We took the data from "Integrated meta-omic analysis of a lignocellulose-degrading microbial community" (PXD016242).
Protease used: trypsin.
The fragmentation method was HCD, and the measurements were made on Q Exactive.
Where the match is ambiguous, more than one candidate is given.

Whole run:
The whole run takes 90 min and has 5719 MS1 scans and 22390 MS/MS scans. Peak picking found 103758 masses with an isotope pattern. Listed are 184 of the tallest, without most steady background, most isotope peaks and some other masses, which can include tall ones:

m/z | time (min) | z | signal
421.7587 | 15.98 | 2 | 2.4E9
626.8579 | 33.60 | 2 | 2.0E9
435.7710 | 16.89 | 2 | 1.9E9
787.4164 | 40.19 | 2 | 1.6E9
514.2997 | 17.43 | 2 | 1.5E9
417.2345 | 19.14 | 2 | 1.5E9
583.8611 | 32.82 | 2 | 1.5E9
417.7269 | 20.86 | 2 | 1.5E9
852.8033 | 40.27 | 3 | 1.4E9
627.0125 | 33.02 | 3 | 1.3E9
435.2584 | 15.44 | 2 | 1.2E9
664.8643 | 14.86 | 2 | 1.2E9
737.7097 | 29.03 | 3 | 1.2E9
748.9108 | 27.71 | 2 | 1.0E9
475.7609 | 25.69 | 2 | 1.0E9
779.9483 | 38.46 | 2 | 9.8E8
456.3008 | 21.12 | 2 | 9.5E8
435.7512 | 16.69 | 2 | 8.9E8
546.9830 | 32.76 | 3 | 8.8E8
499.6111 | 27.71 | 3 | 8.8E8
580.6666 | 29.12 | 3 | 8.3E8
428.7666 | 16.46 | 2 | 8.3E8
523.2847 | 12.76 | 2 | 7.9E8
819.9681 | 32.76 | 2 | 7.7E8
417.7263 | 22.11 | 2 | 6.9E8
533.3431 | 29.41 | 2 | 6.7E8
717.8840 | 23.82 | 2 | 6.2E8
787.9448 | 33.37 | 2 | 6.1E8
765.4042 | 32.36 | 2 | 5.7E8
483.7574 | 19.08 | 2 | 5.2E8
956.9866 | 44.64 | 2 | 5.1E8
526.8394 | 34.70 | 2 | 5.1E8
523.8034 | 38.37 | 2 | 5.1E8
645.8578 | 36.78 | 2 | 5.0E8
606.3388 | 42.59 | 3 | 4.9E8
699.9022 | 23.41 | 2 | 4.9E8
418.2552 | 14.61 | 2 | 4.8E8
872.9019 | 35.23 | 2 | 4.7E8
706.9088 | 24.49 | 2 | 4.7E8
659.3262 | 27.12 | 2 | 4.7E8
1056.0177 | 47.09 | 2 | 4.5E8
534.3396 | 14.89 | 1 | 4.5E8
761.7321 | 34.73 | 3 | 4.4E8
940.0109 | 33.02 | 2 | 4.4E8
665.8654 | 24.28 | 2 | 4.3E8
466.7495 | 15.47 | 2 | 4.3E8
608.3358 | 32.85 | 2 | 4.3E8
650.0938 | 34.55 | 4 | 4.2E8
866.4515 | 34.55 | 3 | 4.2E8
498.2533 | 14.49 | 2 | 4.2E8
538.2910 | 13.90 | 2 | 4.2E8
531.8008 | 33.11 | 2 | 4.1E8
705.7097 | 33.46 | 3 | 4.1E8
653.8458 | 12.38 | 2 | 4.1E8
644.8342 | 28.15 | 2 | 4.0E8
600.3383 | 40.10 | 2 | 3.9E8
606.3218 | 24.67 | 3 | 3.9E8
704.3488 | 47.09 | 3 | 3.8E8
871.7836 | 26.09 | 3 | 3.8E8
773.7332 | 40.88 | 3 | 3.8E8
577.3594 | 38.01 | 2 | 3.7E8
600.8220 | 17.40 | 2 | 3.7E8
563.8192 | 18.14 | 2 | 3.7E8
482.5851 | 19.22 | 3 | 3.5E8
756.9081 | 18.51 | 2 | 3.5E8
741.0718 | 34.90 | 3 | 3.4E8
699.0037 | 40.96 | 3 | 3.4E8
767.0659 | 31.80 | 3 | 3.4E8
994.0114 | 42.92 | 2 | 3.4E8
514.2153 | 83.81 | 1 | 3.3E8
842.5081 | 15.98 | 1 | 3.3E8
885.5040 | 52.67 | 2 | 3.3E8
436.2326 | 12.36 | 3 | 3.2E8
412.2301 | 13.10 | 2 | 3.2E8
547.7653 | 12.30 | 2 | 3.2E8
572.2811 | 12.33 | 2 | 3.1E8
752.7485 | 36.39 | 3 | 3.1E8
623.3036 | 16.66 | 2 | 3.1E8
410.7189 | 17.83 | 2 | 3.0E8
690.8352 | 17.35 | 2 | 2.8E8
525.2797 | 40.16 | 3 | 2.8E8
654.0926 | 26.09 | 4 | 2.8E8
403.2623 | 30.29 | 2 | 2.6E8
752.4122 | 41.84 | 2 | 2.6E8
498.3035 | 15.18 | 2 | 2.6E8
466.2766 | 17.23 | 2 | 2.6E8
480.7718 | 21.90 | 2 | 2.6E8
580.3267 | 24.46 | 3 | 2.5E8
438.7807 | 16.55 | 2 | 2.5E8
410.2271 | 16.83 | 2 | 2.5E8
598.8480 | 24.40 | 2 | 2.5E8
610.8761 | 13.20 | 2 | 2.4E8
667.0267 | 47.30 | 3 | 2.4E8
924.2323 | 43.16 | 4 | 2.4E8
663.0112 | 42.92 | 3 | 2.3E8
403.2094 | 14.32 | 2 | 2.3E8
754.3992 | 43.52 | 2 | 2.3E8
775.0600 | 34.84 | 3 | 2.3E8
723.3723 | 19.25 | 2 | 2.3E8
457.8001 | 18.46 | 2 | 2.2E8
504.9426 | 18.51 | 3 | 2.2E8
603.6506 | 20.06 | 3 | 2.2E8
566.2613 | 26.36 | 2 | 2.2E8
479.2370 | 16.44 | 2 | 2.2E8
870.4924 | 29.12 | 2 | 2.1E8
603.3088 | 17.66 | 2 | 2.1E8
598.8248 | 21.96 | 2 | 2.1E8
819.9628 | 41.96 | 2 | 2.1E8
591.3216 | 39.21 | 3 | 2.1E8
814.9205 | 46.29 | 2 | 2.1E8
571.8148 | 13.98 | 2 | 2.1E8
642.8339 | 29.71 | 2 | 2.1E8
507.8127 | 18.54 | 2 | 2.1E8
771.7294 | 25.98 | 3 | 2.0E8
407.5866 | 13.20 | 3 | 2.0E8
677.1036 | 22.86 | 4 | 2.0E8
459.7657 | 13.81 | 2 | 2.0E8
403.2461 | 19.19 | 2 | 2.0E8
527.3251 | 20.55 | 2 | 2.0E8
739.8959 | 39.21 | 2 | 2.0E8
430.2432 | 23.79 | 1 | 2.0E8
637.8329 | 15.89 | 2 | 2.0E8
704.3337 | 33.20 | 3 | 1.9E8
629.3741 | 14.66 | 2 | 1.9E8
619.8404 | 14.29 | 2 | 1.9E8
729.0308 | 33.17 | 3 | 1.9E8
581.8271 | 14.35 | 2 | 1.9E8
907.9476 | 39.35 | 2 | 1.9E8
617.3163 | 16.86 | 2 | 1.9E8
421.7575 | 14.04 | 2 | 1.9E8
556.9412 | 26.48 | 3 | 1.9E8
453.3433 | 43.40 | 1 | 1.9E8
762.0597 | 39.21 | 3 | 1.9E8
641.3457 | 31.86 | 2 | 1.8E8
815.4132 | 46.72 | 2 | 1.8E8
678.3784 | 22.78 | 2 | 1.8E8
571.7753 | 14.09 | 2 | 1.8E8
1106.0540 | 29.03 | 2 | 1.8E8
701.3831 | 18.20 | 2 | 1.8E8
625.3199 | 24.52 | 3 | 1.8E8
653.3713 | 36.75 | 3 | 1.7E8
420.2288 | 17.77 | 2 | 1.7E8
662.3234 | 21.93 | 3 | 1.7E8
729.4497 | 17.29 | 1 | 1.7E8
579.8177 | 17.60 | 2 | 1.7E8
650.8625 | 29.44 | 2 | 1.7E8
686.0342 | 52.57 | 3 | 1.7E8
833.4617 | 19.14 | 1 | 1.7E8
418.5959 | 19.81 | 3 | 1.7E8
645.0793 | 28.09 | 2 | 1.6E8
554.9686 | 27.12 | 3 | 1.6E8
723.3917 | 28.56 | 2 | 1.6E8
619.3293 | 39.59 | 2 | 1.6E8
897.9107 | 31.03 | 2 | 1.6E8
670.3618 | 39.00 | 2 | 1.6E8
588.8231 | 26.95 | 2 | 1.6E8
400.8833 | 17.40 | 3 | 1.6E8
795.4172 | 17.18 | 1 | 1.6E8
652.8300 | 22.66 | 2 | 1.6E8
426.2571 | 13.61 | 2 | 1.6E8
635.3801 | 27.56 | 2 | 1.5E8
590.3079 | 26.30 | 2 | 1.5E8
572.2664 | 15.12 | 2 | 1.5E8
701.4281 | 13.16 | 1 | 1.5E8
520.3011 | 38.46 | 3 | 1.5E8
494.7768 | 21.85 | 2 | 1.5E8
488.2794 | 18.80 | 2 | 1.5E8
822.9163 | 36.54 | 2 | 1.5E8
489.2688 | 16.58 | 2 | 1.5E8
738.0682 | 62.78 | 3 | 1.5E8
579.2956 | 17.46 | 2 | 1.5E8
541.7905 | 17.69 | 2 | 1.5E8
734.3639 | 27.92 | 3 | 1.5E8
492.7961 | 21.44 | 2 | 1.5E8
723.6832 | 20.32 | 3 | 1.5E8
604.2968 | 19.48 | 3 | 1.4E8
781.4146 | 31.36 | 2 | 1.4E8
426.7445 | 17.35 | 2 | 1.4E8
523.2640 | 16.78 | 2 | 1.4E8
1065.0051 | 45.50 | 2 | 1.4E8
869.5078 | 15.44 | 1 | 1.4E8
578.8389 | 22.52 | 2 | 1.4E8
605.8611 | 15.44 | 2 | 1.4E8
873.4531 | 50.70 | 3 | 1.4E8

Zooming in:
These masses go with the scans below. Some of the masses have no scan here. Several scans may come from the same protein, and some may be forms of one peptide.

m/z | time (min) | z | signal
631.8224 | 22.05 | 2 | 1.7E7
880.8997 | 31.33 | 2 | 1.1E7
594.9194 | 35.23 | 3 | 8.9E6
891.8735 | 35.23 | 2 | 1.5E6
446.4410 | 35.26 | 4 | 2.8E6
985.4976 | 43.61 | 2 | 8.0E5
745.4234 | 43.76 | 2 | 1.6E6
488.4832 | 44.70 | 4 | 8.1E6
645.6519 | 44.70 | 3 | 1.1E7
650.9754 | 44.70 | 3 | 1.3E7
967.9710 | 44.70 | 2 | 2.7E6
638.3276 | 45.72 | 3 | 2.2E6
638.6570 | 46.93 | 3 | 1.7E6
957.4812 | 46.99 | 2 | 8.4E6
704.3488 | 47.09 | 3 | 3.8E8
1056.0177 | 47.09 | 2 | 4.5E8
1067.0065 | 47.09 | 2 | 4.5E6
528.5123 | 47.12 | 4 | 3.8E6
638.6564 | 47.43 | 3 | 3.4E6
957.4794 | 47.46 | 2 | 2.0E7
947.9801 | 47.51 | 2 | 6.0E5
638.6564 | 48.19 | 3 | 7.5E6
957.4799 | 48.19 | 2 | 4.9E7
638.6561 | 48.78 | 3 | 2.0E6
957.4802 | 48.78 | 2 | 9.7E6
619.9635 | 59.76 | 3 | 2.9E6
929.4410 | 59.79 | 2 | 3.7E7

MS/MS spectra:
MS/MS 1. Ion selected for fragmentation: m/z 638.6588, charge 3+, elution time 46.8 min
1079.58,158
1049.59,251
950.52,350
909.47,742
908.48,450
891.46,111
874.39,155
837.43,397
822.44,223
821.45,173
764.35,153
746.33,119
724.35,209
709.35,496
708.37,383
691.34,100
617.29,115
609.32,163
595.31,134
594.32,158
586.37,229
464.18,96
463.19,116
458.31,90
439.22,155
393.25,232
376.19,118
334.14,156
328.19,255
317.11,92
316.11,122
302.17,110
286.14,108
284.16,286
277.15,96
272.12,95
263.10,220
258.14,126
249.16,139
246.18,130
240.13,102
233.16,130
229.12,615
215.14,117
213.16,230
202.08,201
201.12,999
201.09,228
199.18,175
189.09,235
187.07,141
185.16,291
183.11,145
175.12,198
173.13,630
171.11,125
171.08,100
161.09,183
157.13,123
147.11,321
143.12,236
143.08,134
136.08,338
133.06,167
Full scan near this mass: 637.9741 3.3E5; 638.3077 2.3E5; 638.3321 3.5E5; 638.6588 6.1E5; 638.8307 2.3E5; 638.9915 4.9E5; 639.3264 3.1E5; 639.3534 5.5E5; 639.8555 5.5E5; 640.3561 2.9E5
Suggested sequence: TSIFDAEAGISLN[+0.9840]SNFVK [possible, 55%]; or TSIFDAEAGISLNSNFVK selected as M+1 [unlikely, 20%]; or TSIFDAEAGISLNSN[+0.9840]FVK [unlikely, 20%]
From: Glyceraldehyde-3-phosphate dehydrogenase (Cthe_0137, A3DBP9, Acetivibrio thermocellus)
Annotation for the leading candidate: 147.11 [y1], 246.18 [y2], 393.25 [y3], 594.32 [y5], 709.35 [y6], 822.44 [y7], 909.47 [y8], 1079.58 [y10], 189.09 [b2], 302.17 [b3], 764.35 [b7], 691.34 [y6-H2O], 891.46 [y8-H2O], 724.35 [y14-H2O++], 171.08 [b2-H2O], 284.16 [b3-H2O], 617.29 [b6-H2O], 746.33 [b7-H2O], 874.39 [b9-H2O], 161.09 [a2], 240.13 [int. GIS-H2O], 258.14 [int. GIS], 272.12 [int. AEA], 316.11 [int. DAE], 317.11 [int. N[+0.9840]SN], 334.14 [int. FDA], 376.19 [int. IFD], 464.18 [int. N[+0.9840]SNF]

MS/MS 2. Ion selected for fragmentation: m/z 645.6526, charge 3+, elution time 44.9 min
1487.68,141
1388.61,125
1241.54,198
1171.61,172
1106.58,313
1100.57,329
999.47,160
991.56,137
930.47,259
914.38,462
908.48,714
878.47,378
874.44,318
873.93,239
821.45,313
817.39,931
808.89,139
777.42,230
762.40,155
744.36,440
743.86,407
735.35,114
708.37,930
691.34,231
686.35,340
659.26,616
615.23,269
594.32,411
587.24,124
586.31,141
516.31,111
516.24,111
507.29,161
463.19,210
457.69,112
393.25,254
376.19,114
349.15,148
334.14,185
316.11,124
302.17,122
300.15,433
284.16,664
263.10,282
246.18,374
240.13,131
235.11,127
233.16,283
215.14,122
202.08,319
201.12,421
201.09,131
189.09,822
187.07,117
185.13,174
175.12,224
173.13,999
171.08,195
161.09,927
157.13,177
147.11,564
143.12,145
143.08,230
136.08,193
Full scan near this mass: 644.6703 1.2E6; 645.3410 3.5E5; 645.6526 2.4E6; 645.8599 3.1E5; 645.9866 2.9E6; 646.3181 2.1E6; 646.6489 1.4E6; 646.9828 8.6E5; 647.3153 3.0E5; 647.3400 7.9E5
Suggested sequence: unassigned

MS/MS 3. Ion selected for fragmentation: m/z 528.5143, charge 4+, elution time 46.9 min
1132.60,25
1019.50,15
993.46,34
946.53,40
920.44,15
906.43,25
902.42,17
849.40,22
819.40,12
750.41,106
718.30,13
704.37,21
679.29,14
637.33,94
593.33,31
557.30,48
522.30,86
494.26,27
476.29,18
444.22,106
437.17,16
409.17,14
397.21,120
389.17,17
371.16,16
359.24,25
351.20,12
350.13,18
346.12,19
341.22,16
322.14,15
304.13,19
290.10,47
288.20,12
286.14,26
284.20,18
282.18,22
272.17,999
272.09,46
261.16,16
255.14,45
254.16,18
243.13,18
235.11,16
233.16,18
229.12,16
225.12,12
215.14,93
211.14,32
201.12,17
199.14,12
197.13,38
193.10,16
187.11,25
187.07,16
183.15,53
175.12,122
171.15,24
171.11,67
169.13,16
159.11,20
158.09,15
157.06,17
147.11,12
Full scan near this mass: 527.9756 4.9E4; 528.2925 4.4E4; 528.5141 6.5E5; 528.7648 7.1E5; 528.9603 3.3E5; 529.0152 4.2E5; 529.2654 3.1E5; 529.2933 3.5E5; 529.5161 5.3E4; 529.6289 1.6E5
Suggested sequence: GILGYTEDAVVSSDFIGDPR [confident, 99%]
From: Glyceraldehyde-3-phosphate dehydrogenase (Cthe_0137, A3DBP9, Acetivibrio thermocellus)
Annotation: 175.12 [y1], 272.17 [y2], 444.22 [y4], 557.30 [y5], 704.37 [y6], 819.40 [y7], 906.43 [y8], 993.46 [y9], 171.11 [b2], 284.20 [b3], 341.22 [b4], 849.40 [b8], 920.44 [b9], 1019.50 [b10], 158.09 [y1-NH3], 254.16 [y2-H2O], 255.14 [y2-NH3], 902.42 [b9-H2O], 159.11 [int. VS-CO], 171.15 [int. VV-CO], 187.07 [int. DA], 187.11 [int. VS], 199.14 [int. VV], 233.16 [int. FI-CO], 261.16 [int. FI], 272.09 [int. SSD-H2O], 286.14 [int. DAV], 290.10 [int. SSD], 304.13 [int. GYT-H2O], 322.14 [int. GYT], 346.12 [int. TED], 350.13 [int. SDF], 389.17 [int. VSSD], 437.17 [int. SSDF]

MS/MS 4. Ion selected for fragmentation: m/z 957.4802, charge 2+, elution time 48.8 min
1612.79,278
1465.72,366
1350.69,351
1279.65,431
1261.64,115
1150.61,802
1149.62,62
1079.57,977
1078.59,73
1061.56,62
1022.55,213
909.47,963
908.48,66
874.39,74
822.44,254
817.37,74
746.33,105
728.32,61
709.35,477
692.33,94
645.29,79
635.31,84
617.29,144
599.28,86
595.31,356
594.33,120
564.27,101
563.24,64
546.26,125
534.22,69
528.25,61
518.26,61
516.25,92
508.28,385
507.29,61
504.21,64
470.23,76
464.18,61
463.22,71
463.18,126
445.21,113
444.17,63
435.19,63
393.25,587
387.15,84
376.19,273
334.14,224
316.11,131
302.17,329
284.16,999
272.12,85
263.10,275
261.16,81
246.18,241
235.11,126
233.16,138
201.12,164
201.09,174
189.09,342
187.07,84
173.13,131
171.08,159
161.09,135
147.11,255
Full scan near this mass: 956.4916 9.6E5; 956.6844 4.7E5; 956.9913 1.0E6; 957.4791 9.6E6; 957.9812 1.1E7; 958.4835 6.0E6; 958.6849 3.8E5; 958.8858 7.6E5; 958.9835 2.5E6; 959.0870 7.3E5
Suggested sequence: TSIFDAEAGISLNSN[+0.9840]FVK [probable, 95%]
From: Glyceraldehyde-3-phosphate dehydrogenase (Cthe_0137, A3DBP9, Acetivibrio thermocellus)
Annotation: 147.11 [y1], 246.18 [y2], 393.25 [y3], 508.28 [y4], 595.31 [y5], 709.35 [y6], 822.44 [y7], 909.47 [y8], 1022.55 [y9], 1079.57 [y10], 1150.61 [y11], 1279.65 [y12], 1350.69 [y13], 1465.72 [y14], 1612.79 [y15], 189.09 [b2], 302.17 [b3], 564.27 [b5], 635.31 [b6], 692.33 [y6-NH3], 1061.56 [y10-H2O], 1261.64 [y12-H2O], 171.08 [b2-H2O], 284.16 [b3-H2O], 546.26 [b5-H2O], 617.29 [b6-H2O], 746.33 [b7-H2O], 817.37 [b8-H2O], 874.39 [b9-H2O], 161.09 [a2], 173.13 [int. SI-CO], 187.07 [int. DA], 201.09 [int. AE], 201.12 [int. SI], 233.16 [int. IF-CO], 235.11 [int. FD-CO], 261.16 [int. IF], 263.10 [int. FD], 272.12 [int. AEA], 316.11 [int. DAE], 334.14 [int. FDA], 376.19 [int. IFD], 387.15 [int. DAEA], 463.18 [int. FDAE], 463.22 [int. SIFD], 464.18 [int. NSN[+0.9840]F]

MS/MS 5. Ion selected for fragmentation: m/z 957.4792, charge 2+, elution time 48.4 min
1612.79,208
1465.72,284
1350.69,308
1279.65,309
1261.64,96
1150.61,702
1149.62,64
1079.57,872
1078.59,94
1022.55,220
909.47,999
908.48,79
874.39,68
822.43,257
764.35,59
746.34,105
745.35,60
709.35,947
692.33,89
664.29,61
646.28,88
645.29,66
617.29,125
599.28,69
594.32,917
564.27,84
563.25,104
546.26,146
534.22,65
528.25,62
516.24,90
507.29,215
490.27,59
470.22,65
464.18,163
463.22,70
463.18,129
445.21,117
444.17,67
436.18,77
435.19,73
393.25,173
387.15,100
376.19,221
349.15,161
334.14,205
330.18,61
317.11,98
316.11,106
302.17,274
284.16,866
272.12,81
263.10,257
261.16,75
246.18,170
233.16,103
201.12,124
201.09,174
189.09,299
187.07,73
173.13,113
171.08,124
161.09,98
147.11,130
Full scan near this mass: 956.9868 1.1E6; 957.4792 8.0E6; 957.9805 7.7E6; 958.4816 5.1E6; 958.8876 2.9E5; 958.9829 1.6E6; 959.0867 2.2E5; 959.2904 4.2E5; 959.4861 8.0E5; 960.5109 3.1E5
The same precursor as scan 4 and at about the same time. A modification may sit on another residue here, which would move the fragments between the two sites. The peaks in common include that scan's y8, y9, y10, y11, y12, y13, y14 and y15.
Suggested sequence: TSIFDAEAGISLN[+0.9840]SNFVK [confident, 99%]
From: Glyceraldehyde-3-phosphate dehydrogenase (Cthe_0137, A3DBP9, Acetivibrio thermocellus)
Annotation: 147.11 [y1], 246.18 [y2], 393.25 [y3], 507.29 [y4], 594.32 [y5], 709.35 [y6], 822.43 [y7], 909.47 [y8], 1022.55 [y9], 1079.57 [y10], 1150.61 [y11], 1279.65 [y12], 1350.69 [y13], 1465.72 [y14], 1612.79 [y15], 189.09 [b2], 302.17 [b3], 564.27 [b5], 764.35 [b7], 490.27 [y4-NH3], 692.33 [y6-NH3], 1261.64 [y12-H2O], 171.08 [b2-H2O], 284.16 [b3-H2O], 546.26 [b5-H2O], 617.29 [b6-H2O], 746.34 [b7-H2O], 874.39 [b9-H2O], 161.09 [a2], 173.13 [int. SI-CO], 187.07 [int. DA], 201.09 [int. AE], 201.12 [int. SI], 233.16 [int. IF-CO], 261.16 [int. IF], 263.10 [int. FD], 272.12 [int. AEA], 316.11 [int. DAE], 317.11 [int. N[+0.9840]SN], 334.14 [int. FDA], 349.15 [int. SNF], 376.19 [int. IFD], 387.15 [int. DAEA], 463.18 [int. FDAE], 463.22 [int. SIFD], 464.18 [int. N[+0.9840]SNF]

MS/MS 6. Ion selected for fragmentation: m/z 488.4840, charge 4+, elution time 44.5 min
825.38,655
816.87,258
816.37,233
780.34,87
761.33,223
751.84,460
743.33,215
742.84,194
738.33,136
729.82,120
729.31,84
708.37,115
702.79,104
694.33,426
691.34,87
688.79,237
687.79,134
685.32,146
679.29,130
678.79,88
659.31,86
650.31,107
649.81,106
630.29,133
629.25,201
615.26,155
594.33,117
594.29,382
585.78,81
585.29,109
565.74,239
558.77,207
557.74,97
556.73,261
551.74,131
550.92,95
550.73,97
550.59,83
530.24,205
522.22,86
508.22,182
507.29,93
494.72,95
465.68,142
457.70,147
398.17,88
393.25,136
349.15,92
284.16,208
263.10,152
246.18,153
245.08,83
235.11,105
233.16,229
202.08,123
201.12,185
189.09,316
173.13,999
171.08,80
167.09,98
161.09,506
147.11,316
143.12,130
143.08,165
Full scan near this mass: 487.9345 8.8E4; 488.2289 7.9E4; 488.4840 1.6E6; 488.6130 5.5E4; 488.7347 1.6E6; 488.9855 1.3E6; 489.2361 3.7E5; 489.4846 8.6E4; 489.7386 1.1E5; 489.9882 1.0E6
Suggested sequence: unknown

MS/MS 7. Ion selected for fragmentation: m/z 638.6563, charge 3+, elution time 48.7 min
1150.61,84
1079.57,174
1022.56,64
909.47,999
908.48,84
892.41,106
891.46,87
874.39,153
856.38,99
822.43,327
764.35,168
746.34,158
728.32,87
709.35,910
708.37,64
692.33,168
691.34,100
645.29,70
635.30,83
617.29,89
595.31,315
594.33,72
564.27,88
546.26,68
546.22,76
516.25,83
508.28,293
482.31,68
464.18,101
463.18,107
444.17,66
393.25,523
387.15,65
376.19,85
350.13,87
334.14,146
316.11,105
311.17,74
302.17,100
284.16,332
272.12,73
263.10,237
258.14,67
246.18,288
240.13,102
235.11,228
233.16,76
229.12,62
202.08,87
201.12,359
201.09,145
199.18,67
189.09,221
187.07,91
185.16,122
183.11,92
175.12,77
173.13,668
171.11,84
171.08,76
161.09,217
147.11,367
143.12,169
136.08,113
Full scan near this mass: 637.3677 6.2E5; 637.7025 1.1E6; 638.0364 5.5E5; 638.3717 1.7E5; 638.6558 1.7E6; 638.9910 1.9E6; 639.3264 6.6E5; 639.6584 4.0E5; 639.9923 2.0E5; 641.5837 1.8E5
Same neutral mass as scan 4, in a different charge state and at about the same time. Recurring here: that scan's y4, y5, y6, y7, y8, y9, y10 and y11.
Suggested sequence: TSIFDAEAGISLNSN[+0.9840]FVK [confident, 98%]
From: Glyceraldehyde-3-phosphate dehydrogenase (Cthe_0137, A3DBP9, Acetivibrio thermocellus)
Annotation: 147.11 [y1], 246.18 [y2], 393.25 [y3], 508.28 [y4], 595.31 [y5], 709.35 [y6], 822.43 [y7], 909.47 [y8], 1022.56 [y9], 1079.57 [y10], 1150.61 [y11], 189.09 [b2], 302.17 [b3], 564.27 [b5], 635.30 [b6], 764.35 [b7], 892.41 [b9], 691.34 [y6-H2O], 692.33 [y6-NH3], 891.46 [y8-H2O], 171.08 [b2-H2O], 284.16 [b3-H2O], 546.26 [b5-H2O], 617.29 [b6-H2O], 746.34 [b7-H2O], 874.39 [b9-H2O], 161.09 [a2], 143.12 [int. GI-CO], 171.11 [int. GI], 173.13 [int. SI-CO], 183.11 [int. SI-H2O], 187.07 [int. DA], 201.09 [int. AE], 201.12 [int. SI], 202.08 [int. NS], 235.11 [int. FD-CO], 240.13 [int. GIS-H2O], 258.14 [int. GIS], 263.10 [int. FD], 272.12 [int. AEA], 316.11 [int. DAE], 334.14 [int. FDA], 350.13 [int. SN[+0.9840]F], 376.19 [int. IFD], 387.15 [int. DAEA], 463.18 [int. FDAE], 464.18 [int. NSN[+0.9840]F]

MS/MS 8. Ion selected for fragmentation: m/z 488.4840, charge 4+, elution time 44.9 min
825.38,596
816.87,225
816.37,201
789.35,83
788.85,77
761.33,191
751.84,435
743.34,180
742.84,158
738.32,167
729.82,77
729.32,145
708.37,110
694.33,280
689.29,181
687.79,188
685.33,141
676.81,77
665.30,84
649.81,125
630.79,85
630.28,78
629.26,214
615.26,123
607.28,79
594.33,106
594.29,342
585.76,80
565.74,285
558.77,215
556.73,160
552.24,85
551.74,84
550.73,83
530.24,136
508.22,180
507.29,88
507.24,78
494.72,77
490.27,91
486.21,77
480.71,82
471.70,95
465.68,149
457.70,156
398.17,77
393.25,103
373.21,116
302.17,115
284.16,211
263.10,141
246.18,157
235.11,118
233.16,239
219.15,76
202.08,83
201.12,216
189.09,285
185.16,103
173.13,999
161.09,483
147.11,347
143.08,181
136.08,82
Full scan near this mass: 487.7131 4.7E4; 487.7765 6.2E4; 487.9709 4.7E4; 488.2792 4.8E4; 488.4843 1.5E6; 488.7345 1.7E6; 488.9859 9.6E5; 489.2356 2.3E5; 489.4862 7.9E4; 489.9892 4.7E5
Suggested sequence: none found

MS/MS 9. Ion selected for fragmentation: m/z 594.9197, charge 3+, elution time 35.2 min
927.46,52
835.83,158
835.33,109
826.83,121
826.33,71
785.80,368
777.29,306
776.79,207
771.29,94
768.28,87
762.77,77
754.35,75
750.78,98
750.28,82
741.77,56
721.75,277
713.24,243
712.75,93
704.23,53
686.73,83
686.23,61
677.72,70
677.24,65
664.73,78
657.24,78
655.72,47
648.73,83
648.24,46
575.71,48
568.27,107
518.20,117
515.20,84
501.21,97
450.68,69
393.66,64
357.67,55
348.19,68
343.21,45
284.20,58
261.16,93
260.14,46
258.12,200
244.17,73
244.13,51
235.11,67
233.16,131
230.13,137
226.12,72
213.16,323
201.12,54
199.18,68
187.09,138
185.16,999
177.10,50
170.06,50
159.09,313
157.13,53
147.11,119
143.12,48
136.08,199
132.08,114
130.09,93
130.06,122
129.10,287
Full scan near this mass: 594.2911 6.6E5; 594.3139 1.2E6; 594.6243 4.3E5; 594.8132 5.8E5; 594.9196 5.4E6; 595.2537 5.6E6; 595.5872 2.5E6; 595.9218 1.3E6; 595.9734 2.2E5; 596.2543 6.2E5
Suggested sequence: LVAWYDNEWGYSNK + a calcium ion in place of two protons (+37.947 Da) (site open) [probable, 90%]
From: Glyceraldehyde-3-phosphate dehydrogenase (Cthe_0137, A3DBP9, Acetivibrio thermocellus)
Annotation: 147.11 [y1], 261.16 [y2], 348.19 [y3], 568.27 [y5], 754.35 [y6], 518.20 [y8++], 575.71 [y9++], 657.24 [y10++], 750.28 [y11++], 785.80 [y12++], 835.33 [y13++], 213.16 [b2], 284.20 [b3], 129.10 [y1-H2O], 130.09 [y1-NH3], 244.13 [y2-NH3], 648.24 [y10-H2O++], 648.73 [y10-NH3++], 741.77 [y11-NH3++], 776.79 [y12-H2O++], 777.29 [y12-NH3++], 826.33 [y13-H2O++], 826.83 [y13-NH3++], 185.16 [a2], 230.13 [int. AW-CO], 258.12 [int. AW], 136.08 [Y immonium], 159.09 [W immonium], 750.78 [y11++ isotope], 835.83 [y13++ isotope]

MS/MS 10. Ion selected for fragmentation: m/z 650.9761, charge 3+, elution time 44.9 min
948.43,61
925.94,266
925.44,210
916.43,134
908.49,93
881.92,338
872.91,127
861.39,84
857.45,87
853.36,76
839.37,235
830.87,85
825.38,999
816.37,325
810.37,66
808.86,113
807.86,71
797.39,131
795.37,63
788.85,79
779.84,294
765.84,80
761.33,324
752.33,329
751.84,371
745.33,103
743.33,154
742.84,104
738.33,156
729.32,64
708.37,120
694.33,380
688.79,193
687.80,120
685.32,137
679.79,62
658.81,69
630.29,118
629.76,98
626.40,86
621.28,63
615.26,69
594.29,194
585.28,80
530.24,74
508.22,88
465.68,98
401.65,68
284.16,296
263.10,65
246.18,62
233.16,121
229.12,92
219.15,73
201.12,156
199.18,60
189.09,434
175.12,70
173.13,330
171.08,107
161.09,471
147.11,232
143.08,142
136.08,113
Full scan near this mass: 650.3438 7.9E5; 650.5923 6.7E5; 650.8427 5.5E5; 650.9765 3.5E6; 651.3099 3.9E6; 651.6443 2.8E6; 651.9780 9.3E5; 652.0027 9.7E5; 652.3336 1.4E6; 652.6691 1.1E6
Relative to scan 7, this peptide measures about 36.96 Da heavier. Recurring here: scan 7's b2, y1 and y2.
Suggested sequence: TSIFDAEAGISLNSNFVK + a calcium ion in place of two protons (+37.947 Da) (site open) [probable, 90%]
From: Glyceraldehyde-3-phosphate dehydrogenase (Cthe_0137, A3DBP9, Acetivibrio thermocellus)
Annotation: 147.11 [y1], 246.18 [y2], 708.37 [y6], 908.49 [y8], 658.81 [y12++], 694.33 [y13++], 751.84 [y14++], 825.38 [y15++], 881.92 [y16++], 925.44 [y17++], 189.09 [b2], 685.32 [y13-H2O++], 742.84 [y14-H2O++], 743.33 [y14-NH3++], 816.37 [y15-H2O++], 872.91 [y16-H2O++], 916.43 [y17-H2O++], 171.08 [b2-H2O], 284.16 [b3-H2O], 161.09 [a2], 173.13 [int. SI-CO], 201.12 [int. SI], 263.10 [int. FD], 925.94 [y17++ isotope]

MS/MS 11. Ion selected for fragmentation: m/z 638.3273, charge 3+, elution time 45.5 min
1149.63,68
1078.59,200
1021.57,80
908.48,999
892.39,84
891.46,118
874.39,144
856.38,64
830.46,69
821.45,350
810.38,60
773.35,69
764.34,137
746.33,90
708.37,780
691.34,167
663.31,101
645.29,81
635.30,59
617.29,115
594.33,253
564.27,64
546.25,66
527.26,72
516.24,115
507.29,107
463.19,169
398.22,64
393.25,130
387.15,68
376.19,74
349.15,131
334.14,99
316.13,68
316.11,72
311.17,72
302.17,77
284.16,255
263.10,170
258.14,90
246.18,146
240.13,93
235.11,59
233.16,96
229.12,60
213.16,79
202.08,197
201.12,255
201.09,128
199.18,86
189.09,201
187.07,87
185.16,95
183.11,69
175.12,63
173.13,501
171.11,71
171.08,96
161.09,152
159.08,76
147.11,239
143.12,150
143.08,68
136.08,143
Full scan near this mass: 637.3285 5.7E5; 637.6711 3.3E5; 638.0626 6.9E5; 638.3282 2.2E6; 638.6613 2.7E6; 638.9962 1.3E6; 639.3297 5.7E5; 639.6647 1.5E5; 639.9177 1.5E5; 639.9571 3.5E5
Against scan 5, the neutral mass is about 0.98 Da lighter. Recurring here: scan 5's b3, b5, b7, y1, y2, y3, y4 and y5. Shifted by that mass: that scan's y6 to 708.37, y7 to 821.45, y8 to 908.48, y9 to 1021.57, y10 to 1078.59.
Suggested sequence: TSIFDAEAGISLNSNFVK [confident, 99%]
From: Glyceraldehyde-3-phosphate dehydrogenase (Cthe_0137, A3DBP9, Acetivibrio thermocellus)
Annotation: 147.11 [y1], 246.18 [y2], 393.25 [y3], 507.29 [y4], 594.33 [y5], 708.37 [y6], 821.45 [y7], 908.48 [y8], 1021.57 [y9], 1078.59 [y10], 1149.63 [y11], 189.09 [b2], 302.17 [b3], 564.27 [b5], 635.30 [b6], 764.34 [b7], 691.34 [y6-NH3], 891.46 [y8-NH3], 171.08 [b2-H2O], 284.16 [b3-H2O], 546.25 [b5-H2O], 617.29 [b6-H2O], 746.33 [b7-H2O], 874.39 [b9-H2O], 161.09 [a2], 143.12 [int. GI-CO], 159.08 [int. DA-CO], 171.11 [int. GI], 173.13 [int. SI-CO], 183.11 [int. SI-H2O], 187.07 [int. DA], 201.09 [int. AE], 201.12 [int. SI], 202.08 [int. NS], 235.11 [int. FD-CO], 240.13 [int. GIS-H2O], 258.14 [int. GIS], 263.10 [int. FD], 316.11 [int. DAE], 316.13 [int. NSN], 334.14 [int. FDA], 349.15 [int. SNF], 376.19 [int. IFD], 387.15 [int. DAEA], 463.19 [int. NSNF]

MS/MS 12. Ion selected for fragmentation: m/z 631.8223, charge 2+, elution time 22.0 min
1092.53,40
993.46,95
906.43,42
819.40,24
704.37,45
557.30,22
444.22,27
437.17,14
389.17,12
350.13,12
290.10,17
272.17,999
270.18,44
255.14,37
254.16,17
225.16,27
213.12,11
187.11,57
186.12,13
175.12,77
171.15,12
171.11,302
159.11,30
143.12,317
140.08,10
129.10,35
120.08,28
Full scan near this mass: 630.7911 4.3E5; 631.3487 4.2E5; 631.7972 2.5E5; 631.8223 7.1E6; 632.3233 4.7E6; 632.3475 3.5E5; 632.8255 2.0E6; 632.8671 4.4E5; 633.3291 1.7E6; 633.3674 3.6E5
Relative to scan 3, this peptide measures about 848.40 Da lighter. The peaks in common include scan 3's y1, y2, y4, y5, y6, y7, y8 and y9.
Suggested sequence: AVVSSDFIGDPR [confident, 99%]
From: Glyceraldehyde-3-phosphate dehydrogenase (Cthe_0137, A3DBP9, Acetivibrio thermocellus)
Annotation: 175.12 [y1], 272.17 [y2], 444.22 [y4], 557.30 [y5], 704.37 [y6], 819.40 [y7], 906.43 [y8], 993.46 [y9], 1092.53 [y10], 171.11 [b2], 270.18 [b3], 254.16 [y2-H2O], 255.14 [y2-NH3], 143.12 [a2], 159.11 [int. VS-CO], 187.11 [int. VS], 290.10 [int. SSD], 350.13 [int. SDF], 389.17 [int. VSSD], 437.17 [int. SSDF], 120.08 [F immonium]

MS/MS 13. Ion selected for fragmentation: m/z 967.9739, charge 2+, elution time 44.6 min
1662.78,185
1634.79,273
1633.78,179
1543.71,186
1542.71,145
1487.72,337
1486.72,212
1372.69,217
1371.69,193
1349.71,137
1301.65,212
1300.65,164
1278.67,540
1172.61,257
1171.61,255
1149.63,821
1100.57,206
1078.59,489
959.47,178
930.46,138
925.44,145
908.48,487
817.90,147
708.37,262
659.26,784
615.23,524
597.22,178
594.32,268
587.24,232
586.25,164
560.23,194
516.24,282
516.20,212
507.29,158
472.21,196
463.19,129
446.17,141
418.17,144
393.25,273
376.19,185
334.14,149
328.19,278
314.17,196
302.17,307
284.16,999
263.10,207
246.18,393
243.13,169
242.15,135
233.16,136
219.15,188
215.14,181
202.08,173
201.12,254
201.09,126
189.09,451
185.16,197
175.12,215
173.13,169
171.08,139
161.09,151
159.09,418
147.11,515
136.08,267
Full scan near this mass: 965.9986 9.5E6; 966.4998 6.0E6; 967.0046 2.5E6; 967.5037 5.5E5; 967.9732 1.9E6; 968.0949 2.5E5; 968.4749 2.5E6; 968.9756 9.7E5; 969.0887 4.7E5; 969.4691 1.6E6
Compared with scan 11, the neutral mass is about 21.97 Da heavier. The peaks in common include scan 11's y2, y3, y4, y5, y6, y8, y10 and y11.
Suggested sequence: TSIFDAEAGISLNSNFVK with a sodium ion in place of a proton (+21.982 Da) (unlocalised) [probable, 90%]
From: Glyceraldehyde-3-phosphate dehydrogenase (Cthe_0137, A3DBP9, Acetivibrio thermocellus)
Annotation: 147.11 [y1], 246.18 [y2], 393.25 [y3], 507.29 [y4], 594.32 [y5], 708.37 [y6], 908.48 [y8], 1078.59 [y10], 1149.63 [y11], 1300.65 [y12], 1371.69 [y13], 1486.72 [y14], 1633.78 [y15], 189.09 [b2], 302.17 [b3], 1542.71 [b15], 171.08 [b2-H2O], 284.16 [b3-H2O], 161.09 [a2], 959.47 [prec-NH3++], 173.13 [int. SI-CO], 201.12 [int. SI], 202.08 [int. NS], 242.15 [int. AGI], 263.10 [int. FD], 334.14 [int. FDA], 376.19 [int. IFD], 1301.65 [y12 isotope], 1372.69 [y13 isotope], 1487.72 [y14 isotope], 1543.71 [b15 isotope], 1634.79 [y15 isotope]

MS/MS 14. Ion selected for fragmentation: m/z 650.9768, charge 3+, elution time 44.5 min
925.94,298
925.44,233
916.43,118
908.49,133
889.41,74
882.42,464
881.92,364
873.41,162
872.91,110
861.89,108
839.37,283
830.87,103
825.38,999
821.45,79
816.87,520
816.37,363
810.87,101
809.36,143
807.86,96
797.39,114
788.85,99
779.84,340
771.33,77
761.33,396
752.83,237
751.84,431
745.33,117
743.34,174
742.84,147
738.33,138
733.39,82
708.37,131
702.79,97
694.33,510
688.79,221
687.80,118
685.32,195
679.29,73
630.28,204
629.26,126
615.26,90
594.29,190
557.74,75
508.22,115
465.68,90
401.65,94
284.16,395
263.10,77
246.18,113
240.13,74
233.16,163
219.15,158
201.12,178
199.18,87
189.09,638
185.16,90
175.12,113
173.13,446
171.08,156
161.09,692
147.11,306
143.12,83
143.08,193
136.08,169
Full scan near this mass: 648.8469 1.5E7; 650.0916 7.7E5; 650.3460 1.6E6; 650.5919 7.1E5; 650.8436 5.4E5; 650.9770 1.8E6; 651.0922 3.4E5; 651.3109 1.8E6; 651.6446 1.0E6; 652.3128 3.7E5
The same precursor as scan 10 and at about the same time. The peaks in common include scan 10's y2, y6, y8, y13++, y14++, y15++, y16++ and y17++.
Suggested sequence: TSIFDAEAGISLNSNFVK + a calcium ion in place of two protons (+37.947 Da) (site open) [probable, 90%]
From: Glyceraldehyde-3-phosphate dehydrogenase (Cthe_0137, A3DBP9, Acetivibrio thermocellus)
Annotation: 147.11 [y1], 246.18 [y2], 708.37 [y6], 821.45 [y7], 908.49 [y8], 694.33 [y13++], 751.84 [y14++], 825.38 [y15++], 881.92 [y16++], 925.44 [y17++], 189.09 [b2], 685.32 [y13-H2O++], 742.84 [y14-H2O++], 743.34 [y14-NH3++], 816.37 [y15-H2O++], 816.87 [y15-NH3++], 872.91 [y16-H2O++], 873.41 [y16-NH3++], 916.43 [y17-H2O++], 171.08 [b2-H2O], 284.16 [b3-H2O], 161.09 [a2], 173.13 [int. SI-CO], 201.12 [int. SI], 263.10 [int. FD], 882.42 [y16++ isotope], 925.94 [y17++ isotope]

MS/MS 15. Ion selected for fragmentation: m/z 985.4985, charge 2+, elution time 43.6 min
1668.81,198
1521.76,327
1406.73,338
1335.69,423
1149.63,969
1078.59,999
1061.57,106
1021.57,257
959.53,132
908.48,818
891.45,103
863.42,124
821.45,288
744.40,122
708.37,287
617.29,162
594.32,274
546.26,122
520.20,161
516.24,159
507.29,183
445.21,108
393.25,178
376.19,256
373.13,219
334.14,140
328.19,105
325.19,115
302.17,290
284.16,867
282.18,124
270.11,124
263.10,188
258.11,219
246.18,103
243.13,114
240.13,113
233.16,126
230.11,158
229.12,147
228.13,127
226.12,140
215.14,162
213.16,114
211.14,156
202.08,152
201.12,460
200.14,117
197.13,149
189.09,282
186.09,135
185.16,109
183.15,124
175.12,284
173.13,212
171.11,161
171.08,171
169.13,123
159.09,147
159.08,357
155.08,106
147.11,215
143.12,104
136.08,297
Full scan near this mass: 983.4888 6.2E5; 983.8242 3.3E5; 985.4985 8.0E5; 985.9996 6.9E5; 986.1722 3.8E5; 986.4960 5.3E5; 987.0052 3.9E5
Against scan 11, this peptide measures about 57.02 Da heavier. Shared peaks include scan 11's y4, y5, y6, y7, y8, y9, y10 and y11.
Suggested sequence: TSIFDAE[+57.0215]AGISLNSNFVK [probable, 90%]
From: Glyceraldehyde-3-phosphate dehydrogenase (Cthe_0137, A3DBP9, Acetivibrio thermocellus)
Annotation: 147.11 [y1], 246.18 [y2], 393.25 [y3], 507.29 [y4], 594.32 [y5], 708.37 [y6], 821.45 [y7], 908.48 [y8], 1021.57 [y9], 1078.59 [y10], 1149.63 [y11], 1335.69 [y12], 1406.73 [y13], 1521.76 [y14], 1668.81 [y15], 891.45 [y16++], 189.09 [b2], 302.17 [b3], 1061.57 [y10-NH3], 171.08 [b2-H2O], 284.16 [b3-H2O], 546.26 [b5-H2O], 617.29 [b6-H2O], 143.12 [int. GI-CO], 171.11 [int. GI], 173.13 [int. SI-CO], 200.14 [int. LN-CO], 201.12 [int. SI], 202.08 [int. NS], 228.13 [int. LN], 230.11 [int. AE[+57.0215]-CO], 258.11 [int. AE[+57.0215]], 263.10 [int. FD], 334.14 [int. FDA], 373.13 [int. DAE[+57.0215]], 376.19 [int. IFD], 520.20 [int. FDAE[+57.0215]]

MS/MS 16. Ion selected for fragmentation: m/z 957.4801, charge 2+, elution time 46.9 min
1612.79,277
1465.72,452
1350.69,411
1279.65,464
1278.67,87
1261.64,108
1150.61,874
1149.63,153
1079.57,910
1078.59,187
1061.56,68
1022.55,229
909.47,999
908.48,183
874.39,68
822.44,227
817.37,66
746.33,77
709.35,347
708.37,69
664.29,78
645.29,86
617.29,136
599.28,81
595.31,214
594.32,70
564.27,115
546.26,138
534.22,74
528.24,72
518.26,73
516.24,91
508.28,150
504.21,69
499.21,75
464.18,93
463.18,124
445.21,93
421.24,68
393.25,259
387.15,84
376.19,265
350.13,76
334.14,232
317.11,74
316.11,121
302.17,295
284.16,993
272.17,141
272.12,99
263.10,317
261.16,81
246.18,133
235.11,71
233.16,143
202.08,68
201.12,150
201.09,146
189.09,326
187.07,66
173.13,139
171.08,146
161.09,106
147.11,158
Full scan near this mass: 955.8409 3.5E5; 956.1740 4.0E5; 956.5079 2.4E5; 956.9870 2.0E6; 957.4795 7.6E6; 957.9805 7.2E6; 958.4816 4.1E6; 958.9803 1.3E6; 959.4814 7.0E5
Same precursor as scan 4, but 2 min earlier. Recurring here: that scan's y8, y9, y10, y11, y12, y13, y14 and y15.
Suggested sequence: TSIFDAEAGISLNSN[+0.9840]FVK [probable, 95%]
From: Glyceraldehyde-3-phosphate dehydrogenase (Cthe_0137, A3DBP9, Acetivibrio thermocellus)
Annotation: 147.11 [y1], 246.18 [y2], 393.25 [y3], 508.28 [y4], 595.31 [y5], 709.35 [y6], 822.44 [y7], 909.47 [y8], 1022.55 [y9], 1079.57 [y10], 1150.61 [y11], 1279.65 [y12], 1350.69 [y13], 1465.72 [y14], 1612.79 [y15], 189.09 [b2], 302.17 [b3], 564.27 [b5], 1061.56 [y10-H2O], 1261.64 [y12-H2O], 171.08 [b2-H2O], 284.16 [b3-H2O], 546.26 [b5-H2O], 617.29 [b6-H2O], 746.33 [b7-H2O], 817.37 [b8-H2O], 874.39 [b9-H2O], 161.09 [a2], 173.13 [int. SI-CO], 187.07 [int. DA], 201.09 [int. AE], 201.12 [int. SI], 202.08 [int. NS], 233.16 [int. IF-CO], 235.11 [int. FD-CO], 261.16 [int. IF], 263.10 [int. FD], 272.12 [int. AEA], 316.11 [int. DAE], 317.11 [int. NSN[+0.9840]], 334.14 [int. FDA], 350.13 [int. SN[+0.9840]F], 376.19 [int. IFD], 387.15 [int. DAEA], 463.18 [int. FDAE], 464.18 [int. NSN[+0.9840]F]

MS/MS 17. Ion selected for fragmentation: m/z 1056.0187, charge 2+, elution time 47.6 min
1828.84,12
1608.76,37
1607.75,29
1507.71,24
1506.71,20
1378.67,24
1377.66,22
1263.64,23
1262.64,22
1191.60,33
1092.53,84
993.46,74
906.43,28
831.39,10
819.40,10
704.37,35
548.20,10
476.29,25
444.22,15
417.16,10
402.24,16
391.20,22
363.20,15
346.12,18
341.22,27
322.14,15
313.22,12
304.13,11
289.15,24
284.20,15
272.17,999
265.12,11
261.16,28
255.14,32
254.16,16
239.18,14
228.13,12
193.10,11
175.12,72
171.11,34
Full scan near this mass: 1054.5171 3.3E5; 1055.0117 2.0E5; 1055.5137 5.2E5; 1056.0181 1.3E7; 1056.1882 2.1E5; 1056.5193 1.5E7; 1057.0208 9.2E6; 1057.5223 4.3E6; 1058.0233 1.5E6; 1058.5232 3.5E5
The same neutral mass as scan 3, at another charge. The peaks in common include scan 3's b4, y1, y2, y4, y6, y7, y8 and y9.
Suggested sequence: GILGYTEDAVVSSDFIGDPR [confident, 99%]
From: Glyceraldehyde-3-phosphate dehydrogenase (Cthe_0137, A3DBP9, Acetivibrio thermocellus)
Annotation: 175.12 [y1], 272.17 [y2], 444.22 [y4], 704.37 [y6], 819.40 [y7], 906.43 [y8], 993.46 [y9], 1092.53 [y10], 1191.60 [y11], 1262.64 [y12], 1377.66 [y13], 1506.71 [y14], 1607.75 [y15], 171.11 [b2], 284.20 [b3], 341.22 [b4], 254.16 [y2-H2O], 255.14 [y2-NH3], 831.39 [b8-H2O], 313.22 [a4], 261.16 [int. FI], 265.12 [int. YT], 304.13 [int. GYT-H2O], 322.14 [int. GYT], 346.12 [int. TED], 417.16 [int. TEDA], 1263.64 [y12 isotope], 1378.67 [y13 isotope], 1507.71 [y14 isotope], 1608.76 [y15 isotope]

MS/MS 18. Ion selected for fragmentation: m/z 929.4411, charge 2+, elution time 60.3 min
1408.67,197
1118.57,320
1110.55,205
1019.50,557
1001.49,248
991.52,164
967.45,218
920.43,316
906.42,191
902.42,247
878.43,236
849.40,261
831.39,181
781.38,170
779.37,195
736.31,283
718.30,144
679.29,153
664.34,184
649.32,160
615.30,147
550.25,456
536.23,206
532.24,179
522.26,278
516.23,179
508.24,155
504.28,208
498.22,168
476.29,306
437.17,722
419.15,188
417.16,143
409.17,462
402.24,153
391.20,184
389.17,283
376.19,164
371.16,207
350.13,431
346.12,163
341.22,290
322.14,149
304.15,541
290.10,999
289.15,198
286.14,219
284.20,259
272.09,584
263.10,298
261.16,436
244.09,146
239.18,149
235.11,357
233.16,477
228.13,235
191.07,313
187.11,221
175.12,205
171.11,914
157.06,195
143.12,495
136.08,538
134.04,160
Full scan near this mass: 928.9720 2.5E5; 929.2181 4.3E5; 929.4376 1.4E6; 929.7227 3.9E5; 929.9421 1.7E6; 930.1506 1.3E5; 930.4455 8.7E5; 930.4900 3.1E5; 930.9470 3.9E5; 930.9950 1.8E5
Compared with scan 17, this peptide measures about 253.16 Da lighter. Recurring here: that scan's b2, b3 and b4. Moved by the same mass: scan 17's y4 to 191.07 (y2 here).
Suggested sequence: GILGYTEDAVVSSDFIGD [confident, 99%]
From: Glyceraldehyde-3-phosphate dehydrogenase (Cthe_0137, A3DBP9, Acetivibrio thermocellus)
Annotation: 134.04 [y1], 191.07 [y2], 304.15 [y3], 171.11 [b2], 284.20 [b3], 341.22 [b4], 504.28 [b5], 849.40 [b8], 920.43 [b9], 1019.50 [b10], 1118.57 [b11], 286.14 [y3-H2O], 831.39 [b8-H2O], 902.42 [b9-H2O], 1001.49 [b10-H2O], 143.12 [a2], 476.29 [a5], 272.09 [int. SSD-H2O], 290.10 [int. SSD], 322.14 [int. GYT], 346.12 [int. TED], 350.13 [int. SDF], 376.19 [int. DFI], 389.17 [int. VSSD], 417.16 [int. TEDA], 437.17 [int. SSDF], 136.08 [Y immonium]

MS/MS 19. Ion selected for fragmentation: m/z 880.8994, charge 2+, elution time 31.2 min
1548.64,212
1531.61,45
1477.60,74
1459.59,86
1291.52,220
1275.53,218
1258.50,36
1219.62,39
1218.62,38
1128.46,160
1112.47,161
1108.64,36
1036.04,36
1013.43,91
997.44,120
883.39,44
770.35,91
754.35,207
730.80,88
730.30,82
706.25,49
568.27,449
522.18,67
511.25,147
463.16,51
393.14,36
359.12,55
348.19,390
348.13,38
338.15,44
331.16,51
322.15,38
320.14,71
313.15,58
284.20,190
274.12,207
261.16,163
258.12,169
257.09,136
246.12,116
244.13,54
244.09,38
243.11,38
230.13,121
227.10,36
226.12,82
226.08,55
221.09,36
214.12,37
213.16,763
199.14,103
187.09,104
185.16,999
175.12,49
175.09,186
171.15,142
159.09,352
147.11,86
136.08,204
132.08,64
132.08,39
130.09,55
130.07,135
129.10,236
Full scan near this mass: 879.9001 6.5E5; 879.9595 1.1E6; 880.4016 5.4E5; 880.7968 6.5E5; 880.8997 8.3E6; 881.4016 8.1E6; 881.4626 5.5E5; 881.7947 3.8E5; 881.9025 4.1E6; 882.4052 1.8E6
Compared with scan 9, the neutral mass is about 21.95 Da lighter. Shared peaks include scan 9's b2, b3, y1, y2, y3, y5 and y6.
Suggested sequence: LVAW[+15.9949]YDNEWGYSNK [likely, 75%]
From: Glyceraldehyde-3-phosphate dehydrogenase (Cthe_0137, A3DBP9, Acetivibrio thermocellus), if the peptide is right
Annotation: 147.11 [y1], 261.16 [y2], 348.19 [y3], 511.25 [y4], 568.27 [y5], 754.35 [y6], 883.39 [y7], 997.44 [y8], 1112.47 [y9], 1275.53 [y10], 1477.60 [y11], 1548.64 [y12], 213.16 [b2], 284.20 [b3], 129.10 [y1-H2O], 130.09 [y1-NH3], 244.13 [y2-NH3], 331.16 [y3-NH3], 1258.50 [y10-NH3], 1459.59 [y11-H2O], 730.30 [y11-H2O++], 1531.61 [y12-NH3], 185.16 [a2], 221.09 [int. GY], 226.08 [int. NE-H2O], 244.09 [int. NE], 246.12 [int. AW[+15.9949]-CO], 274.12 [int. AW[+15.9949]], 359.12 [int. DNE], 393.14 [int. YDN], 522.18 [int. YDNE], 136.08 [Y immonium], 159.09 [W immonium], 730.80 [y11-H2O++ isotope]

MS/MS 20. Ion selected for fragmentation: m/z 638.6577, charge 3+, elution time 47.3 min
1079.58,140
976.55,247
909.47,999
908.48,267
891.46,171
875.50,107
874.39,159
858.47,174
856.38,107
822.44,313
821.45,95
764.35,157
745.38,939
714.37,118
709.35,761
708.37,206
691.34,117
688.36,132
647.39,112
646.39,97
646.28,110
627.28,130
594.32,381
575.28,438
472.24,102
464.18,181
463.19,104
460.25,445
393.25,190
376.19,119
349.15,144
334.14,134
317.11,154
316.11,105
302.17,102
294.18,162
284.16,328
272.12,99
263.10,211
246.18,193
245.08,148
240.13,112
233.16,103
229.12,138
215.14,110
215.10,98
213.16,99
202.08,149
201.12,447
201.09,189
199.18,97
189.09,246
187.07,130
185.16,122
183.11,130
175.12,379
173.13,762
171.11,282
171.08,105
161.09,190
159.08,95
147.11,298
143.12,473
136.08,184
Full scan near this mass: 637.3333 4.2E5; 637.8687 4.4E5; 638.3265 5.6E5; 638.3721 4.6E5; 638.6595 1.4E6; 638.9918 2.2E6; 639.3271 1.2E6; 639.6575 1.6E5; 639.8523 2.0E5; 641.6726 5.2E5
Same precursor as scan 7. A modification may sit on another residue here, which would move the fragments between the two sites. Shared peaks include that scan's b7, y1, y2, y3, y6, y7, y8 and y10.
Suggested sequence: TSIFDAEAGISLN[+0.9840]SNFVK [confident, 98%]
From: Glyceraldehyde-3-phosphate dehydrogenase (Cthe_0137, A3DBP9, Acetivibrio thermocellus)
Annotation: 147.11 [y1], 246.18 [y2], 393.25 [y3], 594.32 [y5], 709.35 [y6], 822.44 [y7], 909.47 [y8], 1079.58 [y10], 189.09 [b2], 302.17 [b3], 764.35 [b7], 691.34 [y6-H2O], 891.46 [y8-H2O], 171.08 [b2-H2O], 284.16 [b3-H2O], 874.39 [b9-H2O], 161.09 [a2], 272.12 [int. AEA], 316.11 [int. DAE], 317.11 [int. N[+0.9840]SN], 334.14 [int. FDA], 349.15 [int. SNF], 376.19 [int. IFD], 464.18 [int. N[+0.9840]SNF]

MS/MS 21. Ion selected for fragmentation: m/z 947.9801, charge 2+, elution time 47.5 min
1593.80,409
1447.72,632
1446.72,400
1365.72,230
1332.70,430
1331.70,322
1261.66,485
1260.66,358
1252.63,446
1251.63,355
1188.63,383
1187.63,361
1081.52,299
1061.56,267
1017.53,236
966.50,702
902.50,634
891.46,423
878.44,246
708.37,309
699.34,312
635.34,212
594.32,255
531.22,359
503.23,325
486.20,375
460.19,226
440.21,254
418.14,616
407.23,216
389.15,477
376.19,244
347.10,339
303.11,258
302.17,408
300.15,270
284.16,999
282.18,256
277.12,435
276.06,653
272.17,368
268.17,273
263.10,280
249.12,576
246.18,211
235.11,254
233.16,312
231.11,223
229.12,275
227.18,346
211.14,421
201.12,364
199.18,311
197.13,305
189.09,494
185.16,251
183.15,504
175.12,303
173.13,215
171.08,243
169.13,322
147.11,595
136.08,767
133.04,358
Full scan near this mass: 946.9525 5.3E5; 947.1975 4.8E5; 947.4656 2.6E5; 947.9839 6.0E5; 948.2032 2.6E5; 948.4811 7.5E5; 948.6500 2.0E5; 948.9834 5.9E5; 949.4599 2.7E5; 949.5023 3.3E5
Suggested sequence: TSIFDAE[-18.0106]AGISLNSNFVK [possible, 45%]; or TSIFDAEAGIS[-18.0106]LNSNFVK [possible, 40%]
Too few site-determining ions to place the modification firmly.
From: Glyceraldehyde-3-phosphate dehydrogenase (Cthe_0137, A3DBP9, Acetivibrio thermocellus)
Annotation for the leading candidate: 147.11 [y1], 246.18 [y2], 594.32 [y5], 708.37 [y6], 1260.66 [y12], 1331.70 [y13], 1446.72 [y14], 1593.80 [y15], 189.09 [b2], 302.17 [b3], 891.46 [y8-NH3], 1061.56 [y10-NH3], 171.08 [b2-H2O], 284.16 [b3-H2O], 376.19 [int. IFD], 1261.66 [y12 isotope], 1332.70 [y13 isotope], 1447.72 [y14 isotope]

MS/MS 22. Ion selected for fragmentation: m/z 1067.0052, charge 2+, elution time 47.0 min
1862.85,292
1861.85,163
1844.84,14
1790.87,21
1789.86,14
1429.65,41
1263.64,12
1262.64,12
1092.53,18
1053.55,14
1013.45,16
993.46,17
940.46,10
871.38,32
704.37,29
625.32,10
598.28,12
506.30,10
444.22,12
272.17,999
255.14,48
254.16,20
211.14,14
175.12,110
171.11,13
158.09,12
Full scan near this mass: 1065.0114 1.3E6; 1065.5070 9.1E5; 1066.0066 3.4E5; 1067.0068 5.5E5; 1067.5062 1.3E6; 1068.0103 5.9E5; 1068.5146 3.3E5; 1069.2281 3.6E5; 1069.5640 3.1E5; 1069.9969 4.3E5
Suggested sequence: GILGYTEDAVVSSDFIGDPR with a sodium ion in place of a proton (+21.982 Da) (unlocalised) [possible, 40%]
From: Glyceraldehyde-3-phosphate dehydrogenase (Cthe_0137, A3DBP9, Acetivibrio thermocellus), if the peptide is right
Annotation: 175.12 [y1], 272.17 [y2], 444.22 [y4], 704.37 [y6], 993.46 [y9], 1092.53 [y10], 1262.64 [y12], 171.11 [b2], 871.38 [b8], 1429.65 [b14], 1861.85 [b18], 158.09 [y1-NH3], 254.16 [y2-H2O], 255.14 [y2-NH3], 1263.64 [y12 isotope], 1862.85 [b18 isotope]

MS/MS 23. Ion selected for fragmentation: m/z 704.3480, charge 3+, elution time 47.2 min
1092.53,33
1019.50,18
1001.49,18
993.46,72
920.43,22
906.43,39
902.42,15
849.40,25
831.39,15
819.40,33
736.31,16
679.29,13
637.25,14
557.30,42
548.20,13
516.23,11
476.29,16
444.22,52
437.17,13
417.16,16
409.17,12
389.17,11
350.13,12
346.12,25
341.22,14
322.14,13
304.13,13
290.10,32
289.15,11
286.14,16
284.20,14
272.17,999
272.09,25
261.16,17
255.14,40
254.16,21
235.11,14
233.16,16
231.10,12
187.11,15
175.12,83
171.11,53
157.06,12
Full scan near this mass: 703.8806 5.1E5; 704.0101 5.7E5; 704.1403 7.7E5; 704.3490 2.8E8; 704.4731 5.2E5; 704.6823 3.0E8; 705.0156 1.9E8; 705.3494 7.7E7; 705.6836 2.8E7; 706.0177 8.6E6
Same neutral mass as scan 17, in a different charge state and at about the same time. Shared peaks include scan 17's b4, y1, y2, y4, y7, y8, y9 and y10.
Suggested sequence: GILGYTEDAVVSSDFIGDPR [confident, 99%]
From: Glyceraldehyde-3-phosphate dehydrogenase (Cthe_0137, A3DBP9, Acetivibrio thermocellus)
Annotation: 175.12 [y1], 272.17 [y2], 444.22 [y4], 557.30 [y5], 819.40 [y7], 906.43 [y8], 993.46 [y9], 1092.53 [y10], 171.11 [b2], 284.20 [b3], 341.22 [b4], 849.40 [b8], 920.43 [b9], 1019.50 [b10], 254.16 [y2-H2O], 255.14 [y2-NH3], 831.39 [b8-H2O], 902.42 [b9-H2O], 1001.49 [b10-H2O], 187.11 [int. VS], 231.10 [int. TE], 233.16 [int. FI-CO], 261.16 [int. FI], 272.09 [int. SSD-H2O], 286.14 [int. DAV], 290.10 [int. SSD], 304.13 [int. GYT-H2O], 322.14 [int. GYT], 346.12 [int. TED], 350.13 [int. SDF], 389.17 [int. VSSD], 417.16 [int. TEDA], 437.17 [int. SSDF]

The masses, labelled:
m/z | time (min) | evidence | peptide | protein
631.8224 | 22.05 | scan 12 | AVVSSDFIGDPR | Glyceraldehyde-3-phosphate dehydrogenase (A3DBP9)
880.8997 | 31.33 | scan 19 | LVAW[+15.9949]YDNEWGYSNK (uncertain) | Glyceraldehyde-3-phosphate dehydrogenase (A3DBP9), if the peptide is right
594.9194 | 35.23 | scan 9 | LVAWYDNEWGYSNK, carrying a calcium ion in place of two protons (+37.947 Da) at an undetermined site | Glyceraldehyde-3-phosphate dehydrogenase (A3DBP9)
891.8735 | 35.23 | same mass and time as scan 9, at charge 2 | LVAWYDNEWGYSNK with a calcium ion in place of two protons (+37.947 Da) (unlocalised) | Glyceraldehyde-3-phosphate dehydrogenase (A3DBP9)
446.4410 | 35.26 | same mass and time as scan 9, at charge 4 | LVAWYDNEWGYSNK + a calcium ion in place of two protons (+37.947 Da) (site open) | Glyceraldehyde-3-phosphate dehydrogenase (A3DBP9)
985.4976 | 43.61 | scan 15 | TSIFDAE[+57.0215]AGISLNSNFVK | Glyceraldehyde-3-phosphate dehydrogenase (A3DBP9)
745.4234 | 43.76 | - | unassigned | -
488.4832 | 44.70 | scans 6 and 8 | unassigned | -
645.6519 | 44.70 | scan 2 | unassigned | -
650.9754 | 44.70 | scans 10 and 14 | TSIFDAEAGISLNSNFVK, carrying a calcium ion in place of two protons (+37.947 Da) at an undetermined site | Glyceraldehyde-3-phosphate dehydrogenase (A3DBP9)
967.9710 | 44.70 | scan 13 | TSIFDAEAGISLNSNFVK and a sodium ion in place of a proton (+21.982 Da), position not fixed by the fragments | Glyceraldehyde-3-phosphate dehydrogenase (A3DBP9)
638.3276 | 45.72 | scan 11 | TSIFDAEAGISLNSNFVK | Glyceraldehyde-3-phosphate dehydrogenase (A3DBP9)
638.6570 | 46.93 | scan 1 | TSIFDAEAGISLN[+0.9840]SNFVK (modification uncertain) | Glyceraldehyde-3-phosphate dehydrogenase (A3DBP9)
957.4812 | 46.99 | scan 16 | TSIFDAEAGISLNSN[+0.9840]FVK | Glyceraldehyde-3-phosphate dehydrogenase (A3DBP9)
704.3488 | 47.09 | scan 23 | GILGYTEDAVVSSDFIGDPR | Glyceraldehyde-3-phosphate dehydrogenase (A3DBP9)
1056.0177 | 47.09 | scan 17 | GILGYTEDAVVSSDFIGDPR | Glyceraldehyde-3-phosphate dehydrogenase (A3DBP9)
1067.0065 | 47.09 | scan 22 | GILGYTEDAVVSSDFIGDPR with a sodium ion in place of a proton (+21.982 Da) (unlocalised) (only a guess) | Glyceraldehyde-3-phosphate dehydrogenase (A3DBP9), if the peptide is right
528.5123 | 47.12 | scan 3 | GILGYTEDAVVSSDFIGDPR | Glyceraldehyde-3-phosphate dehydrogenase (A3DBP9)
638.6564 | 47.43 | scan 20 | TSIFDAEAGISLN[+0.9840]SNFVK | Glyceraldehyde-3-phosphate dehydrogenase (A3DBP9)
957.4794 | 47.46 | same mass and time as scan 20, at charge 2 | TSIFDAEAGISLN[+0.9840]SNFVK | Glyceraldehyde-3-phosphate dehydrogenase (A3DBP9)
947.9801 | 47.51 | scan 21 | TSIFDAE[-18.0106]AGISLNSNFVK (site uncertain) | Glyceraldehyde-3-phosphate dehydrogenase (A3DBP9)
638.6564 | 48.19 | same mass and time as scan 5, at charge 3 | TSIFDAEAGISLN[+0.9840]SNFVK | Glyceraldehyde-3-phosphate dehydrogenase (A3DBP9)
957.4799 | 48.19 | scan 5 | TSIFDAEAGISLN[+0.9840]SNFVK | Glyceraldehyde-3-phosphate dehydrogenase (A3DBP9)
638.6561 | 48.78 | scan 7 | TSIFDAEAGISLNSN[+0.9840]FVK | Glyceraldehyde-3-phosphate dehydrogenase (A3DBP9)
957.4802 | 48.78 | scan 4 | TSIFDAEAGISLNSN[+0.9840]FVK | Glyceraldehyde-3-phosphate dehydrogenase (A3DBP9)
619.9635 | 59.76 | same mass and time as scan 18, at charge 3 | GILGYTEDAVVSSDFIGD | Glyceraldehyde-3-phosphate dehydrogenase (A3DBP9)
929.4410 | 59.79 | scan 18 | GILGYTEDAVVSSDFIGD | Glyceraldehyde-3-phosphate dehydrogenase (A3DBP9)

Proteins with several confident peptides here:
- Scans 1, 3, 4, 5, 7, 9, 10, 11, 12, 13, 14, 15, 16, 17, 18, 20, 21 and 23: 5 peptides of Glyceraldehyde-3-phosphate dehydrogenase (Cthe_0137, A3DBP9, Acetivibrio thermocellus). These scans cover residues 271-322 of its 336 residues. Scans 19 and 22 may belong here too.